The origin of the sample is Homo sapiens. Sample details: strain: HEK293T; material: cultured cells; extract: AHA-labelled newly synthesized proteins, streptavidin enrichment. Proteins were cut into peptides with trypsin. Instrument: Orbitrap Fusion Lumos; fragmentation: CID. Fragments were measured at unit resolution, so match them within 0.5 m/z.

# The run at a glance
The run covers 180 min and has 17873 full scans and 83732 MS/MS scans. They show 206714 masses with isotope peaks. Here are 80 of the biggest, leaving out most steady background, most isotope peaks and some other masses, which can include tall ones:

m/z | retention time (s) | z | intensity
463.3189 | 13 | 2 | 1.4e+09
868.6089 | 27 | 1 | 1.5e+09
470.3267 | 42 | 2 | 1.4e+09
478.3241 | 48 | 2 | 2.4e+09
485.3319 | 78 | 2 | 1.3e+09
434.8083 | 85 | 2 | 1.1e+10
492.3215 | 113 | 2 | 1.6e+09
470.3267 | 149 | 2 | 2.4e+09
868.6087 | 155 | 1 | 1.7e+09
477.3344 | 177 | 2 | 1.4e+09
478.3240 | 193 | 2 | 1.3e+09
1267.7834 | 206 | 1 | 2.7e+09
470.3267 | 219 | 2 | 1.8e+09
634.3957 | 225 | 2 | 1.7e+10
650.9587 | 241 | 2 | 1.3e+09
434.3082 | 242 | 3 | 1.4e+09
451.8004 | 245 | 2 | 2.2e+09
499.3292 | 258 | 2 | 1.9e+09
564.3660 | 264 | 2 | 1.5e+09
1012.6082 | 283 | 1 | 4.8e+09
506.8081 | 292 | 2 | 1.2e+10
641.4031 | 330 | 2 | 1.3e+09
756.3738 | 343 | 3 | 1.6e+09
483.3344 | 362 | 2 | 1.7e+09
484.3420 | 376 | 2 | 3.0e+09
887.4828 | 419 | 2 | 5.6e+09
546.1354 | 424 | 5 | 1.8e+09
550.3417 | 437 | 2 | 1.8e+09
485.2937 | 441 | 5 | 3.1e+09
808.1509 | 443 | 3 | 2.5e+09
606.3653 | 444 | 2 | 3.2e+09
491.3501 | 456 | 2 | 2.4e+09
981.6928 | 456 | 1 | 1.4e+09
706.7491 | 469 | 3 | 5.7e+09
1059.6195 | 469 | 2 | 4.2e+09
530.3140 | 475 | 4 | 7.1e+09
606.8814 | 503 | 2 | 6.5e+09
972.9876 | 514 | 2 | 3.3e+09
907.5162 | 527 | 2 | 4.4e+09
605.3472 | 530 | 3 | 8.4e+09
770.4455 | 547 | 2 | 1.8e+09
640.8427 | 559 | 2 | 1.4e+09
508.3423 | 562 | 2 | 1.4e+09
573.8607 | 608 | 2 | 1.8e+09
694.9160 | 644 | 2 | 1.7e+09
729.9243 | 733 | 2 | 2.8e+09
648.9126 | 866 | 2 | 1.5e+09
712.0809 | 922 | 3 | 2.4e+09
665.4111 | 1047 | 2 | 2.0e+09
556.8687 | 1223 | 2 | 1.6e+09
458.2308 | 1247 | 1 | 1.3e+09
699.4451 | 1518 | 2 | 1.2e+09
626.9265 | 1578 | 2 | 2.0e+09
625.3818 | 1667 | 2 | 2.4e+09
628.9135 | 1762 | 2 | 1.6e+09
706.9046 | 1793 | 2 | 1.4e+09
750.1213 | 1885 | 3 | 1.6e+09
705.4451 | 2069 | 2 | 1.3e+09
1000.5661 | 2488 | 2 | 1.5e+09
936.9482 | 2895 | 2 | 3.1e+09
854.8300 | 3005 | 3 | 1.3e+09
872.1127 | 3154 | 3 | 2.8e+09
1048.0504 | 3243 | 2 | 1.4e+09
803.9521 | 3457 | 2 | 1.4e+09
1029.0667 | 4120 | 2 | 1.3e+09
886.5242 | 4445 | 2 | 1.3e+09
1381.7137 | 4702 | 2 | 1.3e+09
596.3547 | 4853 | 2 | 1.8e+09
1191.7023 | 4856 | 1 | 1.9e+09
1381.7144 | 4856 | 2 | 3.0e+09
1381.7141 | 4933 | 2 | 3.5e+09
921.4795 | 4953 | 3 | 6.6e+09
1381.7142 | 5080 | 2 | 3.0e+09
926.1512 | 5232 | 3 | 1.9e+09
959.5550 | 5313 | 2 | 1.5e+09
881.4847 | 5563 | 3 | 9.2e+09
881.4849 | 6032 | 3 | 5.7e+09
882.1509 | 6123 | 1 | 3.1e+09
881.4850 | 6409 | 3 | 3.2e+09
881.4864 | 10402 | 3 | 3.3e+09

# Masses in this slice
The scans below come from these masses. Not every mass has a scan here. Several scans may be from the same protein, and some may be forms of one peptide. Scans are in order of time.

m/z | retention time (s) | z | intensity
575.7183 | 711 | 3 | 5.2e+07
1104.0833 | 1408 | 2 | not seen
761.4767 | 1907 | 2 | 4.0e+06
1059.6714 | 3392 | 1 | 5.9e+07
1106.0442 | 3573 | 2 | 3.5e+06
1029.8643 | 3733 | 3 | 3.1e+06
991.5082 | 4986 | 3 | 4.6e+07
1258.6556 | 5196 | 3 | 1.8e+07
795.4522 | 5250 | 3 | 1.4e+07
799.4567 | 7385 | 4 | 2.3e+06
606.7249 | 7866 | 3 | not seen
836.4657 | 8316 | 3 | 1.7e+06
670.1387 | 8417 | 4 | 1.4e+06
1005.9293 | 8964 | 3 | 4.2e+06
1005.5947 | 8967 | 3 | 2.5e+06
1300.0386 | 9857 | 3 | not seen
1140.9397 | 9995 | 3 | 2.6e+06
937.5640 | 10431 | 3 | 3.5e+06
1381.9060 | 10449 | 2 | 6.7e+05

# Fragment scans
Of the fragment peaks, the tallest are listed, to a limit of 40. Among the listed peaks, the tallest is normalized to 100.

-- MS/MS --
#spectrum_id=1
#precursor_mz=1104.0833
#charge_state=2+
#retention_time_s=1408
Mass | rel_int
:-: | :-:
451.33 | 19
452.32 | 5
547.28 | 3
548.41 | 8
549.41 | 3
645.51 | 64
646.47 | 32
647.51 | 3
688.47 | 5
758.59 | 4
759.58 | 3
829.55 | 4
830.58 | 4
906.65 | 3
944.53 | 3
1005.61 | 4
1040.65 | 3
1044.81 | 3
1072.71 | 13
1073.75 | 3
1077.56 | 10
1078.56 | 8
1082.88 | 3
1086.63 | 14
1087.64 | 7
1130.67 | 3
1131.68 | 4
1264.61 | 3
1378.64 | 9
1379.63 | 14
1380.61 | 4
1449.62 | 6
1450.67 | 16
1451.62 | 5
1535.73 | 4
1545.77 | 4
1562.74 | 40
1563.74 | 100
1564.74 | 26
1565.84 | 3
Proposed sequence: (+304.21)-SGGEQAQDWDALPPK(+304.21)
Confidence in the match: confident
Alternative assignments: nothing close
Fragment annotation: 451.33: y1+, 452.32: y1+ 13C, 548.41: y2+, 549.41: y2+ 13C, 645.51: y3+, 646.47: y3+ 13C, 758.59: y4+, 829.55: y5+, 1077.56: b8+, 1078.56: b8+ 13C, 1130.67: y7+, 1378.64: b10+, 1449.62: b11+, 1545.77: b12-NH3+, 1562.74: b12+

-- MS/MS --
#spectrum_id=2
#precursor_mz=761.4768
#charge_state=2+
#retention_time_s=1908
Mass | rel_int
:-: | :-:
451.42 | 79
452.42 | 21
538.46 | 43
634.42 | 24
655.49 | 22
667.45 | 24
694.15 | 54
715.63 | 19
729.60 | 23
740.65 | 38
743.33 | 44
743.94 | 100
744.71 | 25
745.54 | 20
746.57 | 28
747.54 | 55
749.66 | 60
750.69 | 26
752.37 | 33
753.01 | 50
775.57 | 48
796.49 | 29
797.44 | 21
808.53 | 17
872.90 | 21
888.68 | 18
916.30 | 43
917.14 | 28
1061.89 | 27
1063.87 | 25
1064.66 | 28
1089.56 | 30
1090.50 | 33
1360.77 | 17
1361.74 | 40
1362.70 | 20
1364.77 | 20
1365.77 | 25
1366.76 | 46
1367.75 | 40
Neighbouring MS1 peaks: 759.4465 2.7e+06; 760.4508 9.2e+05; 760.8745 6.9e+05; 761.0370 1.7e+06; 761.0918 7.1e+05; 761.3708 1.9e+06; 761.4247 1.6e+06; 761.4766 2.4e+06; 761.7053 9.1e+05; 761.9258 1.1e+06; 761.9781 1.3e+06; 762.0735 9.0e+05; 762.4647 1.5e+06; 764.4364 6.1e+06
Proposed sequence: (+304.21)-TVELPLNK(+304.21)
Confidence in the match: probable
Alternative assignments: nothing close
Fragment annotation: 451.42: y1+, 452.42: y1+ 13C, 634.42: b3+, 729.60: b4-H2O+, 747.54: b4+, 752.37: prec-H2O++, 775.57: y4+, 888.68: y5+

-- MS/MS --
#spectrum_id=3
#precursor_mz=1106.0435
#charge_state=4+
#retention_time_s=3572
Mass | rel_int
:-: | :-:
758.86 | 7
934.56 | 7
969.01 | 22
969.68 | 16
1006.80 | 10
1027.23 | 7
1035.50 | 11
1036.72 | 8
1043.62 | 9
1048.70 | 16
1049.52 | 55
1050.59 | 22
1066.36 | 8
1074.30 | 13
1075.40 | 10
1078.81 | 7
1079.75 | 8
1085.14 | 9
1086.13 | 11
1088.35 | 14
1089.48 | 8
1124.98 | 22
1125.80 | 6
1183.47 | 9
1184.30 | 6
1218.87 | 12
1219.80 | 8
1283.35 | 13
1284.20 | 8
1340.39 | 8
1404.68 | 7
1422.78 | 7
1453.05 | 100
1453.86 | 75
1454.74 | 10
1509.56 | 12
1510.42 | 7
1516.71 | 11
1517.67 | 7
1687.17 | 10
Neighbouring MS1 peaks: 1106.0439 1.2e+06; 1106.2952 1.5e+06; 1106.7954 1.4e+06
Proposed sequence: (+304.21)-EAATQEDPEQLPELEAHGVSESEGEERPVAEEEILLR with an M+1 precursor
Confidence in the match: likely
Alternative assignments: (+304.21)-EAATQEDPEQ(+0.98)LPELEAHGVSESEGEERPVAEEEILLR (unlikely)
Fragment annotation (first sequence): 758.86: b11++, 934.56: b6+, 969.01: y26+++, 1006.80: y27+++, 1049.52: b7+, 1050.59: b7+ 13C, 1085.14: b27+++, 1086.13: y19++, 1183.47: y21++, 1218.87: y22++ or b20++, 1283.35: y23++ or b21++, 1404.68: y25++, 1453.05: y26++, 1509.56: y27++, 1516.71: b11+, 1517.67: b11+ 13C

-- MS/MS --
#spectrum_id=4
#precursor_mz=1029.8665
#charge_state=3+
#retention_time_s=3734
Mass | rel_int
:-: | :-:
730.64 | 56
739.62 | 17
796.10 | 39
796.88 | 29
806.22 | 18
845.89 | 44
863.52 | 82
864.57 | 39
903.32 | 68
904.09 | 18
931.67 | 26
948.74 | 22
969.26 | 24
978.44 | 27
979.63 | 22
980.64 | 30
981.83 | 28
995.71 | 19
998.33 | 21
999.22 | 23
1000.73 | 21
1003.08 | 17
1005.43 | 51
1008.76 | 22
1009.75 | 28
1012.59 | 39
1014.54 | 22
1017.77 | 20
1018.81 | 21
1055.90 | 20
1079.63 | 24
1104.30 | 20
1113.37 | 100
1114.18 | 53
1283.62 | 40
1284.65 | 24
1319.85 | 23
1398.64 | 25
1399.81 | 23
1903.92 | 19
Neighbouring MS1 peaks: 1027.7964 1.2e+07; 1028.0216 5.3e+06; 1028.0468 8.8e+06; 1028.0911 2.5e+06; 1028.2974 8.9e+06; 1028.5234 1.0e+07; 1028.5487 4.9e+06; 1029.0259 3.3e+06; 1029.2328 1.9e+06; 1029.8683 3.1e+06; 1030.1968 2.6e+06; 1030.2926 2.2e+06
Proposed sequence: (+304.21)-VGEAFHASSTSVLVDGFTDPSNNK(+304.21)
Confidence in the match: probable
Alternative assignments: nothing close
Fragment annotation: 730.64: b12-H2O++, 739.62: b12++, 796.10: b13++, 806.22: y12++, 845.89: b14++, 863.52: y5+, 864.57: y5+ 13C, 903.32: b15++, 931.67: b16++, 978.44: y6+, 1005.43: b17++, 1055.90: b18++, 1079.63: y7+, 1104.30: b19-H2O++, 1113.37: b19++, 1283.62: y9+, 1284.65: y9+ 13C, 1398.64: y10+, 1399.81: y10+ 13C

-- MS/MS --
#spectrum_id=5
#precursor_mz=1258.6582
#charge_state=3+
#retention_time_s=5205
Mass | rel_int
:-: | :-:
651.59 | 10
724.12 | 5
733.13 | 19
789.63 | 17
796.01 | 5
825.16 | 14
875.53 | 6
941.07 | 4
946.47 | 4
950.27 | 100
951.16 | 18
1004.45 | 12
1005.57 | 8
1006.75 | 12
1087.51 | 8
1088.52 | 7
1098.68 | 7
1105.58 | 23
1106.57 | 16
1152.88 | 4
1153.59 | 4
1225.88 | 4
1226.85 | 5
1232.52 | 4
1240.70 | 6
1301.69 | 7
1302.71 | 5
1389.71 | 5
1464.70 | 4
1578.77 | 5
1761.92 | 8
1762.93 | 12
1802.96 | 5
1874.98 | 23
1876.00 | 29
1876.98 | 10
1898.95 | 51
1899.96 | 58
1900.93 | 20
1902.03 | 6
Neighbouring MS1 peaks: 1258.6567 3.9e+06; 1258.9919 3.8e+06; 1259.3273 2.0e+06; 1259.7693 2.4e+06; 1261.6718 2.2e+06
Proposed sequence: (+304.21)-SPEEGAETPVYLALLPPDAEGPHGQFVSEK(+304.21) with an M+1 precursor
Confidence in the match: probable
Alternative assignments: nothing close
Fragment annotation: 651.59: b10++, 733.13: y18+++ or b11++, 789.63: b12++, 825.16: y20+++ or b13++, 875.53: b6+, 941.07: y15-H2O++, 950.27: y15++, 1004.45: b7+, 1005.57: b7+ 13C, 1006.75: y16++, 1087.51: b8-H2O+, 1088.52: b8-H2O+ 13C, 1105.58: b8+, 1106.57: b8+ 13C, 1301.69: b10+, 1302.71: b10+ 13C, 1389.71: y10+, 1464.70: b11+, 1761.92: b14+, 1874.98: b15+, 1876.00: b15+ 13C, 1898.95: y15+, 1899.96: y15+ 13C

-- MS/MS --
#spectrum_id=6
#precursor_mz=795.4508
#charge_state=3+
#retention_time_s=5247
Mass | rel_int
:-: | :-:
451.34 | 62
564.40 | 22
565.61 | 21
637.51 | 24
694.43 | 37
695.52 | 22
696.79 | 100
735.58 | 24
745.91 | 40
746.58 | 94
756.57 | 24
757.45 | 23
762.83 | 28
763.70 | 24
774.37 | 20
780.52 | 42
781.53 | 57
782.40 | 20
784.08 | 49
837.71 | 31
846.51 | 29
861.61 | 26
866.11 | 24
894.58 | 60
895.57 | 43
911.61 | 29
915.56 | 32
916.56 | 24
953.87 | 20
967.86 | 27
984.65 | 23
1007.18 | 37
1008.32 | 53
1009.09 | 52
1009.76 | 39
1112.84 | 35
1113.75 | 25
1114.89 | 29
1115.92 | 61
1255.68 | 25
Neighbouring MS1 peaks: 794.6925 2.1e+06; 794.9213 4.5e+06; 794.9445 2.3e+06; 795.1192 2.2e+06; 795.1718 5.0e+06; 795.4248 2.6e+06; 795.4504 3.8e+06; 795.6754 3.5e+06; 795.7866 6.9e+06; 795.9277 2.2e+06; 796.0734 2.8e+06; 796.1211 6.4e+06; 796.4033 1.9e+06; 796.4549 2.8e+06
Proposed sequence: (+304.21)-EEPAIAPIEHVLSGWK(+304.21)
Confidence in the match: confident
Alternative assignments: nothing close
Fragment annotation: 451.34: y1+, 637.51: y2+, 694.43: y3+, 695.52: y3+ 13C, 696.79: b10++, 735.58: y10++, 745.91: b11++, 781.53: y4+, 782.40: y4+ 13C, 894.58: y5+, 895.57: y5+ 13C, 911.61: y14++, 915.56: b6+, 916.56: b6+ 13C, 967.86: b15++ or y15-NH3++, 984.65: a7+

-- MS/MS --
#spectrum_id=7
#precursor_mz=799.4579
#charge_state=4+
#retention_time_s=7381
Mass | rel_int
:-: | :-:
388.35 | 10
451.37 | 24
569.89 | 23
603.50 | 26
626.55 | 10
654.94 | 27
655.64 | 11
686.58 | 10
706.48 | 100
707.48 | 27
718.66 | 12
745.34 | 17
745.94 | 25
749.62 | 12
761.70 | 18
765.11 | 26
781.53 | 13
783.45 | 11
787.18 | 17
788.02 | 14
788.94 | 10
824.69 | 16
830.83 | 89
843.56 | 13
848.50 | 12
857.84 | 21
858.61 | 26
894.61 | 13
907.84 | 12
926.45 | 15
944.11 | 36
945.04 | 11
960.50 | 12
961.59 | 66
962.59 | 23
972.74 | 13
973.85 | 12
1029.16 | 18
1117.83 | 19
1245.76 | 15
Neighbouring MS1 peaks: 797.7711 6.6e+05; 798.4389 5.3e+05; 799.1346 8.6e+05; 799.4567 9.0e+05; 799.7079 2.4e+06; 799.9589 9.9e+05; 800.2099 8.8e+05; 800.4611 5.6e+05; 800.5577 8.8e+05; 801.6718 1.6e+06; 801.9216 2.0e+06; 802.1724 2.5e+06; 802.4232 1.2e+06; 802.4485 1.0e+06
Proposed sequence: (+304.21)-DVDLTLPGWGEWGGVGLK(+304.21)PSAK(+304.21)
Confidence in the match: probable
Alternative assignments: nothing close
Fragment annotation: 451.37: y1+, 654.94: y7++, 706.48: y4+, 707.48: y4+ 13C, 761.70: y10++, 783.45: y17+++, 848.50: b5+, 894.61: b14++, 944.11: b15++, 961.59: b6+, 962.59: b6+ 13C, 972.74: b16++, 1029.16: b17++, 1117.83: y16++

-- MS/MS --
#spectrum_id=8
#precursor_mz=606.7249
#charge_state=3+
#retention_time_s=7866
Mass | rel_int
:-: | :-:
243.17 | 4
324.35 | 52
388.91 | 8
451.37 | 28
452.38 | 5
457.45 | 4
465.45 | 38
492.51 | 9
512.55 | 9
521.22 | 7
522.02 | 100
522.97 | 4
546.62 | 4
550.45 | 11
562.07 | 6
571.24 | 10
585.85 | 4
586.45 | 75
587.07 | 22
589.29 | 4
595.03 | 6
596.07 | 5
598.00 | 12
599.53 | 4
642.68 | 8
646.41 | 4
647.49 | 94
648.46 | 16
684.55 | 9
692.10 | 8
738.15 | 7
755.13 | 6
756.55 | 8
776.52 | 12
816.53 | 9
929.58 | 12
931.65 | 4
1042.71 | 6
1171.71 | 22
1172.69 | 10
Proposed sequence: (+304.21)-LVLADLLEPVK(+304.21)
Confidence in the match: confident
Alternative assignments: nothing close
Fragment annotation: 324.35: y3++, 388.91: y4++, 451.37: y1+, 452.38: y1+ 13C, 465.45: b6++, 522.02: b7++, 550.45: y2+, 586.45: b8++, 595.03: y8++, 647.49: y3+, 648.46: y3+ 13C, 684.55: b10++, 692.10: y10-H2O++, 776.52: y4+, 816.53: b5+, 929.58: b6+, 1042.71: b7+, 1171.71: b8+, 1172.69: b8+ 13C

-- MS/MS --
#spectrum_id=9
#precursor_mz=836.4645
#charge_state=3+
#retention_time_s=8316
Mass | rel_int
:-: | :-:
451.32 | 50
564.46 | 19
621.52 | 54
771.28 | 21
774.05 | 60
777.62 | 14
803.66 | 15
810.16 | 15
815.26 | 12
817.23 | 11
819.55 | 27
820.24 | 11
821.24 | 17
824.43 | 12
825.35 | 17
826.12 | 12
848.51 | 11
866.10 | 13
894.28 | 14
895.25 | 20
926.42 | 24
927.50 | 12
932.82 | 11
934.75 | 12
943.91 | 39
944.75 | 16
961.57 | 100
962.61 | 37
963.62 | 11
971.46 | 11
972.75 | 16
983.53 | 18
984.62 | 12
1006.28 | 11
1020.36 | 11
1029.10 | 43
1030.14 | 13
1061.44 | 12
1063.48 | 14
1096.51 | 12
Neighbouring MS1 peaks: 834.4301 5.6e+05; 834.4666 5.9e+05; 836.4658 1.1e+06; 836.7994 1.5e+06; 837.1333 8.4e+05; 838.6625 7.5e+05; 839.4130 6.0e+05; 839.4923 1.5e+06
Compared with scan 7, the neutral mass is about 687.43 Da lighter. Shared peaks include scan 7's b5+, b6+, b15++, b16++, b17++ and y1+. Moved by the same mass, divided by the ion's charge: scan 7's y16++ to 774.05 (y12++ here).
Proposed sequence: (+304.21)-DVDLTLPGWGEWGGVGLK(+304.21)
Confidence in the match: probable
Alternative assignments: nothing close
Fragment annotation: 451.32: y1+, 564.46: y2+, 621.52: y3+, 774.05: y12++, 777.62: y5+, 848.51: b5+, 866.10: b13++, 943.91: b15++, 961.57: b6+, 962.61: b6+ 13C, 972.75: b16++, 1029.10: b17++

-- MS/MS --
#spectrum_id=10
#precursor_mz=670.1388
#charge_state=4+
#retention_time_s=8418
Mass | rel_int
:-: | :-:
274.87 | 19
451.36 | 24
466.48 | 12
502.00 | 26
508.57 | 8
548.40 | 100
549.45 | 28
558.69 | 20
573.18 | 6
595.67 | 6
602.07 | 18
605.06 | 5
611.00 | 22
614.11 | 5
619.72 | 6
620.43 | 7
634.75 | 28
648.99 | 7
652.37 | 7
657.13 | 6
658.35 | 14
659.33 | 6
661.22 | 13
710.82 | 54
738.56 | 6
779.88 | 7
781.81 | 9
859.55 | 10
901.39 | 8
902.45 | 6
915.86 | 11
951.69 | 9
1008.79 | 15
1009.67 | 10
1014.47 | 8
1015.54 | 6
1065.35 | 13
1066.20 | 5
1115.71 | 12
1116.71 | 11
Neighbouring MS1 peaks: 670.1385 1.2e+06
Proposed sequence: (+304.21)-LAESLLALSQQEELADLPK(+304.21) with an M+1 precursor
Confidence in the match: unlikely
Alternative assignments: (+304.21)-LAESLLALSQQ(+0.98)EELADLPK(+304.21) (unlikely); (+304.21)-LAESLLALSQ(+0.98)QEELADLPK(+304.21) (unlikely)
Fragment annotation (first sequence): 274.87: y2++, 451.36: y1+, 466.48: b6++, 502.00: b7++, 548.40: y2+, 549.45: y2+ 13C, 602.07: b9++, 657.13: b10-H2O++, 781.81: y11++, 915.86: b14++, 1008.79: b16++, 1065.35: b17++, 1115.71: b8+

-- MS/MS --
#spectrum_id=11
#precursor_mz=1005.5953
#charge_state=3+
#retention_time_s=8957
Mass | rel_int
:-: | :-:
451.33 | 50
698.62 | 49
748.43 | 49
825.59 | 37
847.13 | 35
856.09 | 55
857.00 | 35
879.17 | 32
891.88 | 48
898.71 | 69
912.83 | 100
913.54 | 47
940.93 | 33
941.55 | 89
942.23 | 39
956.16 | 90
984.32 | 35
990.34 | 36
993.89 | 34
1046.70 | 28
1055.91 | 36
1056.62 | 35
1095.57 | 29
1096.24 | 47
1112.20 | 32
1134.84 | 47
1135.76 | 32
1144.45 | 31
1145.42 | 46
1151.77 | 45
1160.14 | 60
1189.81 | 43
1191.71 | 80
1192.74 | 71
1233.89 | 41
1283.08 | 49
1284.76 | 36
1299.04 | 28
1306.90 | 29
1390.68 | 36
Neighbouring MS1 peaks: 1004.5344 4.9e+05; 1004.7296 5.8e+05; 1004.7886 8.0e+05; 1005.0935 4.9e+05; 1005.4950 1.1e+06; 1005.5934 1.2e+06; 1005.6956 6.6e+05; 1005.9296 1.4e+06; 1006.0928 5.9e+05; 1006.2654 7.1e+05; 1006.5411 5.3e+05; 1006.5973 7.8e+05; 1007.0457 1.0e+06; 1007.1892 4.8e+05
Proposed sequence: (+304.21)-VPFIHVGNQVVSELGPIVQFVK(+304.21)
Confidence in the match: probable
Alternative assignments: nothing close
Fragment annotation: 451.33: y1+, 698.62: b10++, 748.43: b11++, 825.59: y4+, 856.09: b13++, 898.71: b5+, 912.83: b14++, 940.93: b15++, 1095.57: b18++, 1134.84: y7+, 1135.76: y7+ 13C, 1160.14: b19++, 1191.71: y8+, 1192.74: y8+ 13C, 1283.08: b21++

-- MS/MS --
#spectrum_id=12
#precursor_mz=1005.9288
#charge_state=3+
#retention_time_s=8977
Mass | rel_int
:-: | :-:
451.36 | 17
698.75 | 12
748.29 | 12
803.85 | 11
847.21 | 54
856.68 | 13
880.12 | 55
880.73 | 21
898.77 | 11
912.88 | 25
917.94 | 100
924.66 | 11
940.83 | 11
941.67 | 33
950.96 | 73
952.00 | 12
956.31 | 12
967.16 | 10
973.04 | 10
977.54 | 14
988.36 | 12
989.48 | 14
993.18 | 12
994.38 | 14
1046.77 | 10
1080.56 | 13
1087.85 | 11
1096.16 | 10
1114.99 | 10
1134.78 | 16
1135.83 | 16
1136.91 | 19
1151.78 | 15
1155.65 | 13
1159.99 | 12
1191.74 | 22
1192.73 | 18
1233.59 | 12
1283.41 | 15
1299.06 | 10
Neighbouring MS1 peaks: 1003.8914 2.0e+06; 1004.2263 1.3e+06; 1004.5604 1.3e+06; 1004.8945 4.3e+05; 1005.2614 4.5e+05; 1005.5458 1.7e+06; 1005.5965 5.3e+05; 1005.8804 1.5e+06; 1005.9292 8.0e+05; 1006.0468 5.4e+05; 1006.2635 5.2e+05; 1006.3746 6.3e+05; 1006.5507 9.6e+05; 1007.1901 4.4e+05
Relative to scan 11, the neutral mass is about 1.00 Da heavier. Shared peaks include that scan's b5+, b21++, y1+, y7+ and y8+.
Proposed sequence: (+304.21)-VPFIHVGN(+0.98)QVVSELGPIVQFVK(+304.21)
Confidence in the match: possible
Alternative assignments: (+304.21)-VPFIHVGNQ(+0.98)VVSELGPIVQFVK(+304.21) (possible)
Fragment annotation (first sequence): 451.36: y1+, 856.68: b13++, 898.77: b5+, 924.66: y5+, 941.67: b15++, 1046.77: b17++, 1096.16: b18++, 1134.78: y7+, 1191.74: y8+, 1192.73: y8+ 13C, 1233.59: b20++, 1283.41: b21++

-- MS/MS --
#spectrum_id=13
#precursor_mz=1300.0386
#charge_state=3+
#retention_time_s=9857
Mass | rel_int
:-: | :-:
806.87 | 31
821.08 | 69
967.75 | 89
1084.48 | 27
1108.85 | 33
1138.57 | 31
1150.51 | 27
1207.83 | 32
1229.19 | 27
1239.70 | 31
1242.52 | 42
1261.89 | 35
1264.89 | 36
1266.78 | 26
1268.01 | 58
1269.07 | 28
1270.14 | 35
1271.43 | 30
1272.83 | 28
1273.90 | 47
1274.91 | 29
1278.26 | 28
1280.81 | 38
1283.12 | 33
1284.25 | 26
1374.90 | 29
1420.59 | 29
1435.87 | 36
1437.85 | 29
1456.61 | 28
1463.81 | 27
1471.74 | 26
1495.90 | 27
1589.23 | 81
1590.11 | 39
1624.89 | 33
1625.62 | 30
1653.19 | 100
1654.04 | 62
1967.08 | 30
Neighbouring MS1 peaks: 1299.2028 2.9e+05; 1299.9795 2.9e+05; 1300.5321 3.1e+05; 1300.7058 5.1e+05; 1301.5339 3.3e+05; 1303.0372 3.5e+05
Proposed sequence: (+304.21)-QPTELDALVFGHLYTILTTQLTNDELSEK(+304.21)
Confidence in the match: probable
Alternative assignments: nothing close
Fragment annotation: 806.87: b12++, 1108.85: b17++, 1138.57: y7+, 1239.70: y8+, 1264.89: b20-H2O++, 1273.90: b20++, 1420.59: y22++, 1437.85: b23++, 1463.81: y10-NH3+, 1625.62: y26-H2O++

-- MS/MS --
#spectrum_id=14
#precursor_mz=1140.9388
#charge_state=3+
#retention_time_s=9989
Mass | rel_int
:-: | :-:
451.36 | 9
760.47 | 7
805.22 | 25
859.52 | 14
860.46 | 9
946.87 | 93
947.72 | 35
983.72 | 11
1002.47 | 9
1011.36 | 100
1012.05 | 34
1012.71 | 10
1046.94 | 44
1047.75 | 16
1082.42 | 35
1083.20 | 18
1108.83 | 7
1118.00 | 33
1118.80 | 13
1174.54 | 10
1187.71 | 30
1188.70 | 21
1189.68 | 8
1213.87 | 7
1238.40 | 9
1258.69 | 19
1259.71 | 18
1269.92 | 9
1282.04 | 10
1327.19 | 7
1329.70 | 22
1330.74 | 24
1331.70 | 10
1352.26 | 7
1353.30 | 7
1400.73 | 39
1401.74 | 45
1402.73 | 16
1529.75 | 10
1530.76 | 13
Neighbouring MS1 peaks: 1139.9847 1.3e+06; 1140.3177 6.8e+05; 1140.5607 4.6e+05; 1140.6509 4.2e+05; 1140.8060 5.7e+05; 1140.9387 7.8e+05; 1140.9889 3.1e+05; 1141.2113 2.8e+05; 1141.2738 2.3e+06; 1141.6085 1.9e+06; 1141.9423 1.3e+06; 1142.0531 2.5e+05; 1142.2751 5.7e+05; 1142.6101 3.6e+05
Proposed sequence: (+42.01)-SLVAEAFVSQIAAAEPWPENATLYQQLK(+304.21)
Confidence in the match: probable
Alternative assignments: nothing close
Fragment annotation: 451.36: y1+, 760.47: b7+, 805.22: y11++ or b16-H2O++, 859.52: b8+, 860.46: b8+ 13C, 946.87: y13++ or b18-H2O++, 983.72: y5+, 1011.36: y14++, 1046.94: y15++, 1082.42: y16++, 1108.83: y17-H2O++, 1118.00: y17++, 1174.54: y18++, 1187.71: b11+, 1188.70: b11+ 13C, 1238.40: y19++, 1258.69: b12+, 1259.71: b12+ 13C, 1282.04: y20++, 1329.70: b13+, 1400.73: b14+, 1529.75: b15+

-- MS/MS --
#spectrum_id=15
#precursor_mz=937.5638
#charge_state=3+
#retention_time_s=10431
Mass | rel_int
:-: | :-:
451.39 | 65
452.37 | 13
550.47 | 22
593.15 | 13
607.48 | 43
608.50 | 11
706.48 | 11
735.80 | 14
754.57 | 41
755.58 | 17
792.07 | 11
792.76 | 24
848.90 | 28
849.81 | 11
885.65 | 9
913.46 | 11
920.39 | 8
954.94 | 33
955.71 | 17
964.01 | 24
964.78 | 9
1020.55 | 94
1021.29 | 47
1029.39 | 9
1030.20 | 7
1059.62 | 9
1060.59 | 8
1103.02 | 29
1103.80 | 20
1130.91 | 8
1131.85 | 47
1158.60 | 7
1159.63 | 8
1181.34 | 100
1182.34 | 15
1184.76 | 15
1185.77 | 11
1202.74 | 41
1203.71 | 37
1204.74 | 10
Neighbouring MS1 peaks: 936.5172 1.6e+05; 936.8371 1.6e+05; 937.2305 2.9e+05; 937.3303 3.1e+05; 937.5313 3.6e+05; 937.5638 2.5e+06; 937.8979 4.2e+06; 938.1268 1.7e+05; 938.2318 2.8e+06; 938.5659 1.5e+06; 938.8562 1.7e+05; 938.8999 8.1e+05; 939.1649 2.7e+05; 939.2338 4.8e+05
Proposed sequence: (+304.21)-LVATWLTLPVALLETMFGVK(+304.21)
Confidence in the match: probable
Alternative assignments: nothing close
Fragment annotation: 451.39: y1+, 452.37: y1+ 13C, 550.47: y2+, 607.48: y3+, 608.50: y3+ 13C, 735.80: b11++, 754.57: y4+, 755.58: y4+ 13C, 792.07: b12++, 848.90: b13++, 885.65: y5+, 913.46: b14++, 954.94: b15-H2O++, 964.01: b15++, 1029.39: b16++, 1184.76: b8-H2O+, 1185.77: b8-H2O+ 13C, 1202.74: b8+, 1203.71: b8+ 13C

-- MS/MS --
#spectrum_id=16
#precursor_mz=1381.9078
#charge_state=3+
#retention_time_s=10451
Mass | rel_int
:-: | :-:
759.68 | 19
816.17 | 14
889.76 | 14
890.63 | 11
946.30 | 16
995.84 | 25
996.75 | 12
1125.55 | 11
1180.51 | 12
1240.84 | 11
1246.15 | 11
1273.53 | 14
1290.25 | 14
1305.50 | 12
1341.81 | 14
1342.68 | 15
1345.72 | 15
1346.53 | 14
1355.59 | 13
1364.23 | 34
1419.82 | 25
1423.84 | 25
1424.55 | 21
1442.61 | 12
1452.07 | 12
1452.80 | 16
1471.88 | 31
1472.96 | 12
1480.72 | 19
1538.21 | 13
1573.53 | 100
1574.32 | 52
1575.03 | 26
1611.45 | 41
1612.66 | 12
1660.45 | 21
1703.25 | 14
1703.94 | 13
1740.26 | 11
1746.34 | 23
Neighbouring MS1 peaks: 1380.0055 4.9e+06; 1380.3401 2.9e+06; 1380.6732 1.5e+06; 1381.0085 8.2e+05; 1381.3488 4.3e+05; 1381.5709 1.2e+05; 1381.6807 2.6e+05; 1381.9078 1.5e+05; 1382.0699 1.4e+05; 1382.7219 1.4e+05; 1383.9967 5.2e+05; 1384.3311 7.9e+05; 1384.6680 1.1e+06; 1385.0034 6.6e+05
Proposed sequence: no reliable match

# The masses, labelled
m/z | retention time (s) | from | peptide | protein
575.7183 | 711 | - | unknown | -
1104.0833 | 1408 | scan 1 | (+304.21)-SGGEQAQDWDALPPK(+304.21) | EMG1
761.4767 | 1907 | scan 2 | (+304.21)-TVELPLNK(+304.21) | UTP14A
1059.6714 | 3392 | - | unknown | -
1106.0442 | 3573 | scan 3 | (+304.21)-EAATQEDPEQLPELEAHGVSESEGEERPVAEEEILLR with an M+1 precursor (uncertain) | UTP14A
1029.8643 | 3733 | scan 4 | (+304.21)-VGEAFHASSTSVLVDGFTDPSNNK(+304.21) | SMAD5 (or a close relative)
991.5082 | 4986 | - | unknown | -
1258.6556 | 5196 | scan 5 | (+304.21)-SPEEGAETPVYLALLPPDAEGPHGQFVSEK(+304.21) with an M+1 precursor | CBR1
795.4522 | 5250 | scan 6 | (+304.21)-EEPAIAPIEHVLSGWK(+304.21) | UTP14A
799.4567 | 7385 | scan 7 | (+304.21)-DVDLTLPGWGEWGGVGLK(+304.21)PSAK(+304.21) | UTP14A (or a close relative)
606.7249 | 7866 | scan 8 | (+304.21)-LVLADLLEPVK(+304.21) | UTP14A
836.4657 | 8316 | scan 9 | (+304.21)-DVDLTLPGWGEWGGVGLK(+304.21) | UTP14A (or a close relative)
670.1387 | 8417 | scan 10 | (+304.21)-LAESLLALSQQEELADLPK(+304.21) with an M+1 precursor (only a guess) | UTP14A, if the peptide is right
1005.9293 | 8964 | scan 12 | (+304.21)-VPFIHVGN(+0.98)QVVSELGPIVQFVK(+304.21) (site uncertain) | MTX2
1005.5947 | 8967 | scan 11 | (+304.21)-VPFIHVGNQVVSELGPIVQFVK(+304.21) | MTX2
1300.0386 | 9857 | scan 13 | (+304.21)-QPTELDALVFGHLYTILTTQLTNDELSEK(+304.21) | MTX2
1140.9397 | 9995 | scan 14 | (+42.01)-SLVAEAFVSQIAAAEPWPENATLYQQLK(+304.21) | MTX2
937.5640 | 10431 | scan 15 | (+304.21)-LVATWLTLPVALLETMFGVK(+304.21) | LCLAT1
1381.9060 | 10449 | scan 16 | unknown | -

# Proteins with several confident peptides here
- Scans 2, 3, 6, 7, 8 and 9: 6 peptides of U3 small nucleolar RNA-associated protein 14 homolog A (UTP14A, Q9BVJ6). These scans cover residues 85-95, 115-122, 164-179, 386-422 and 623-644 of its 771 residues. 2 of the peptides could also come from a close relative. Scan 10 may belong here too.
- Scans 11, 12, 13 and 14: 3 peptides of Metaxin-2 (MTX2, O75431). These scans cover residues 2-29, 72-93 and 207-235 of its 263 residues.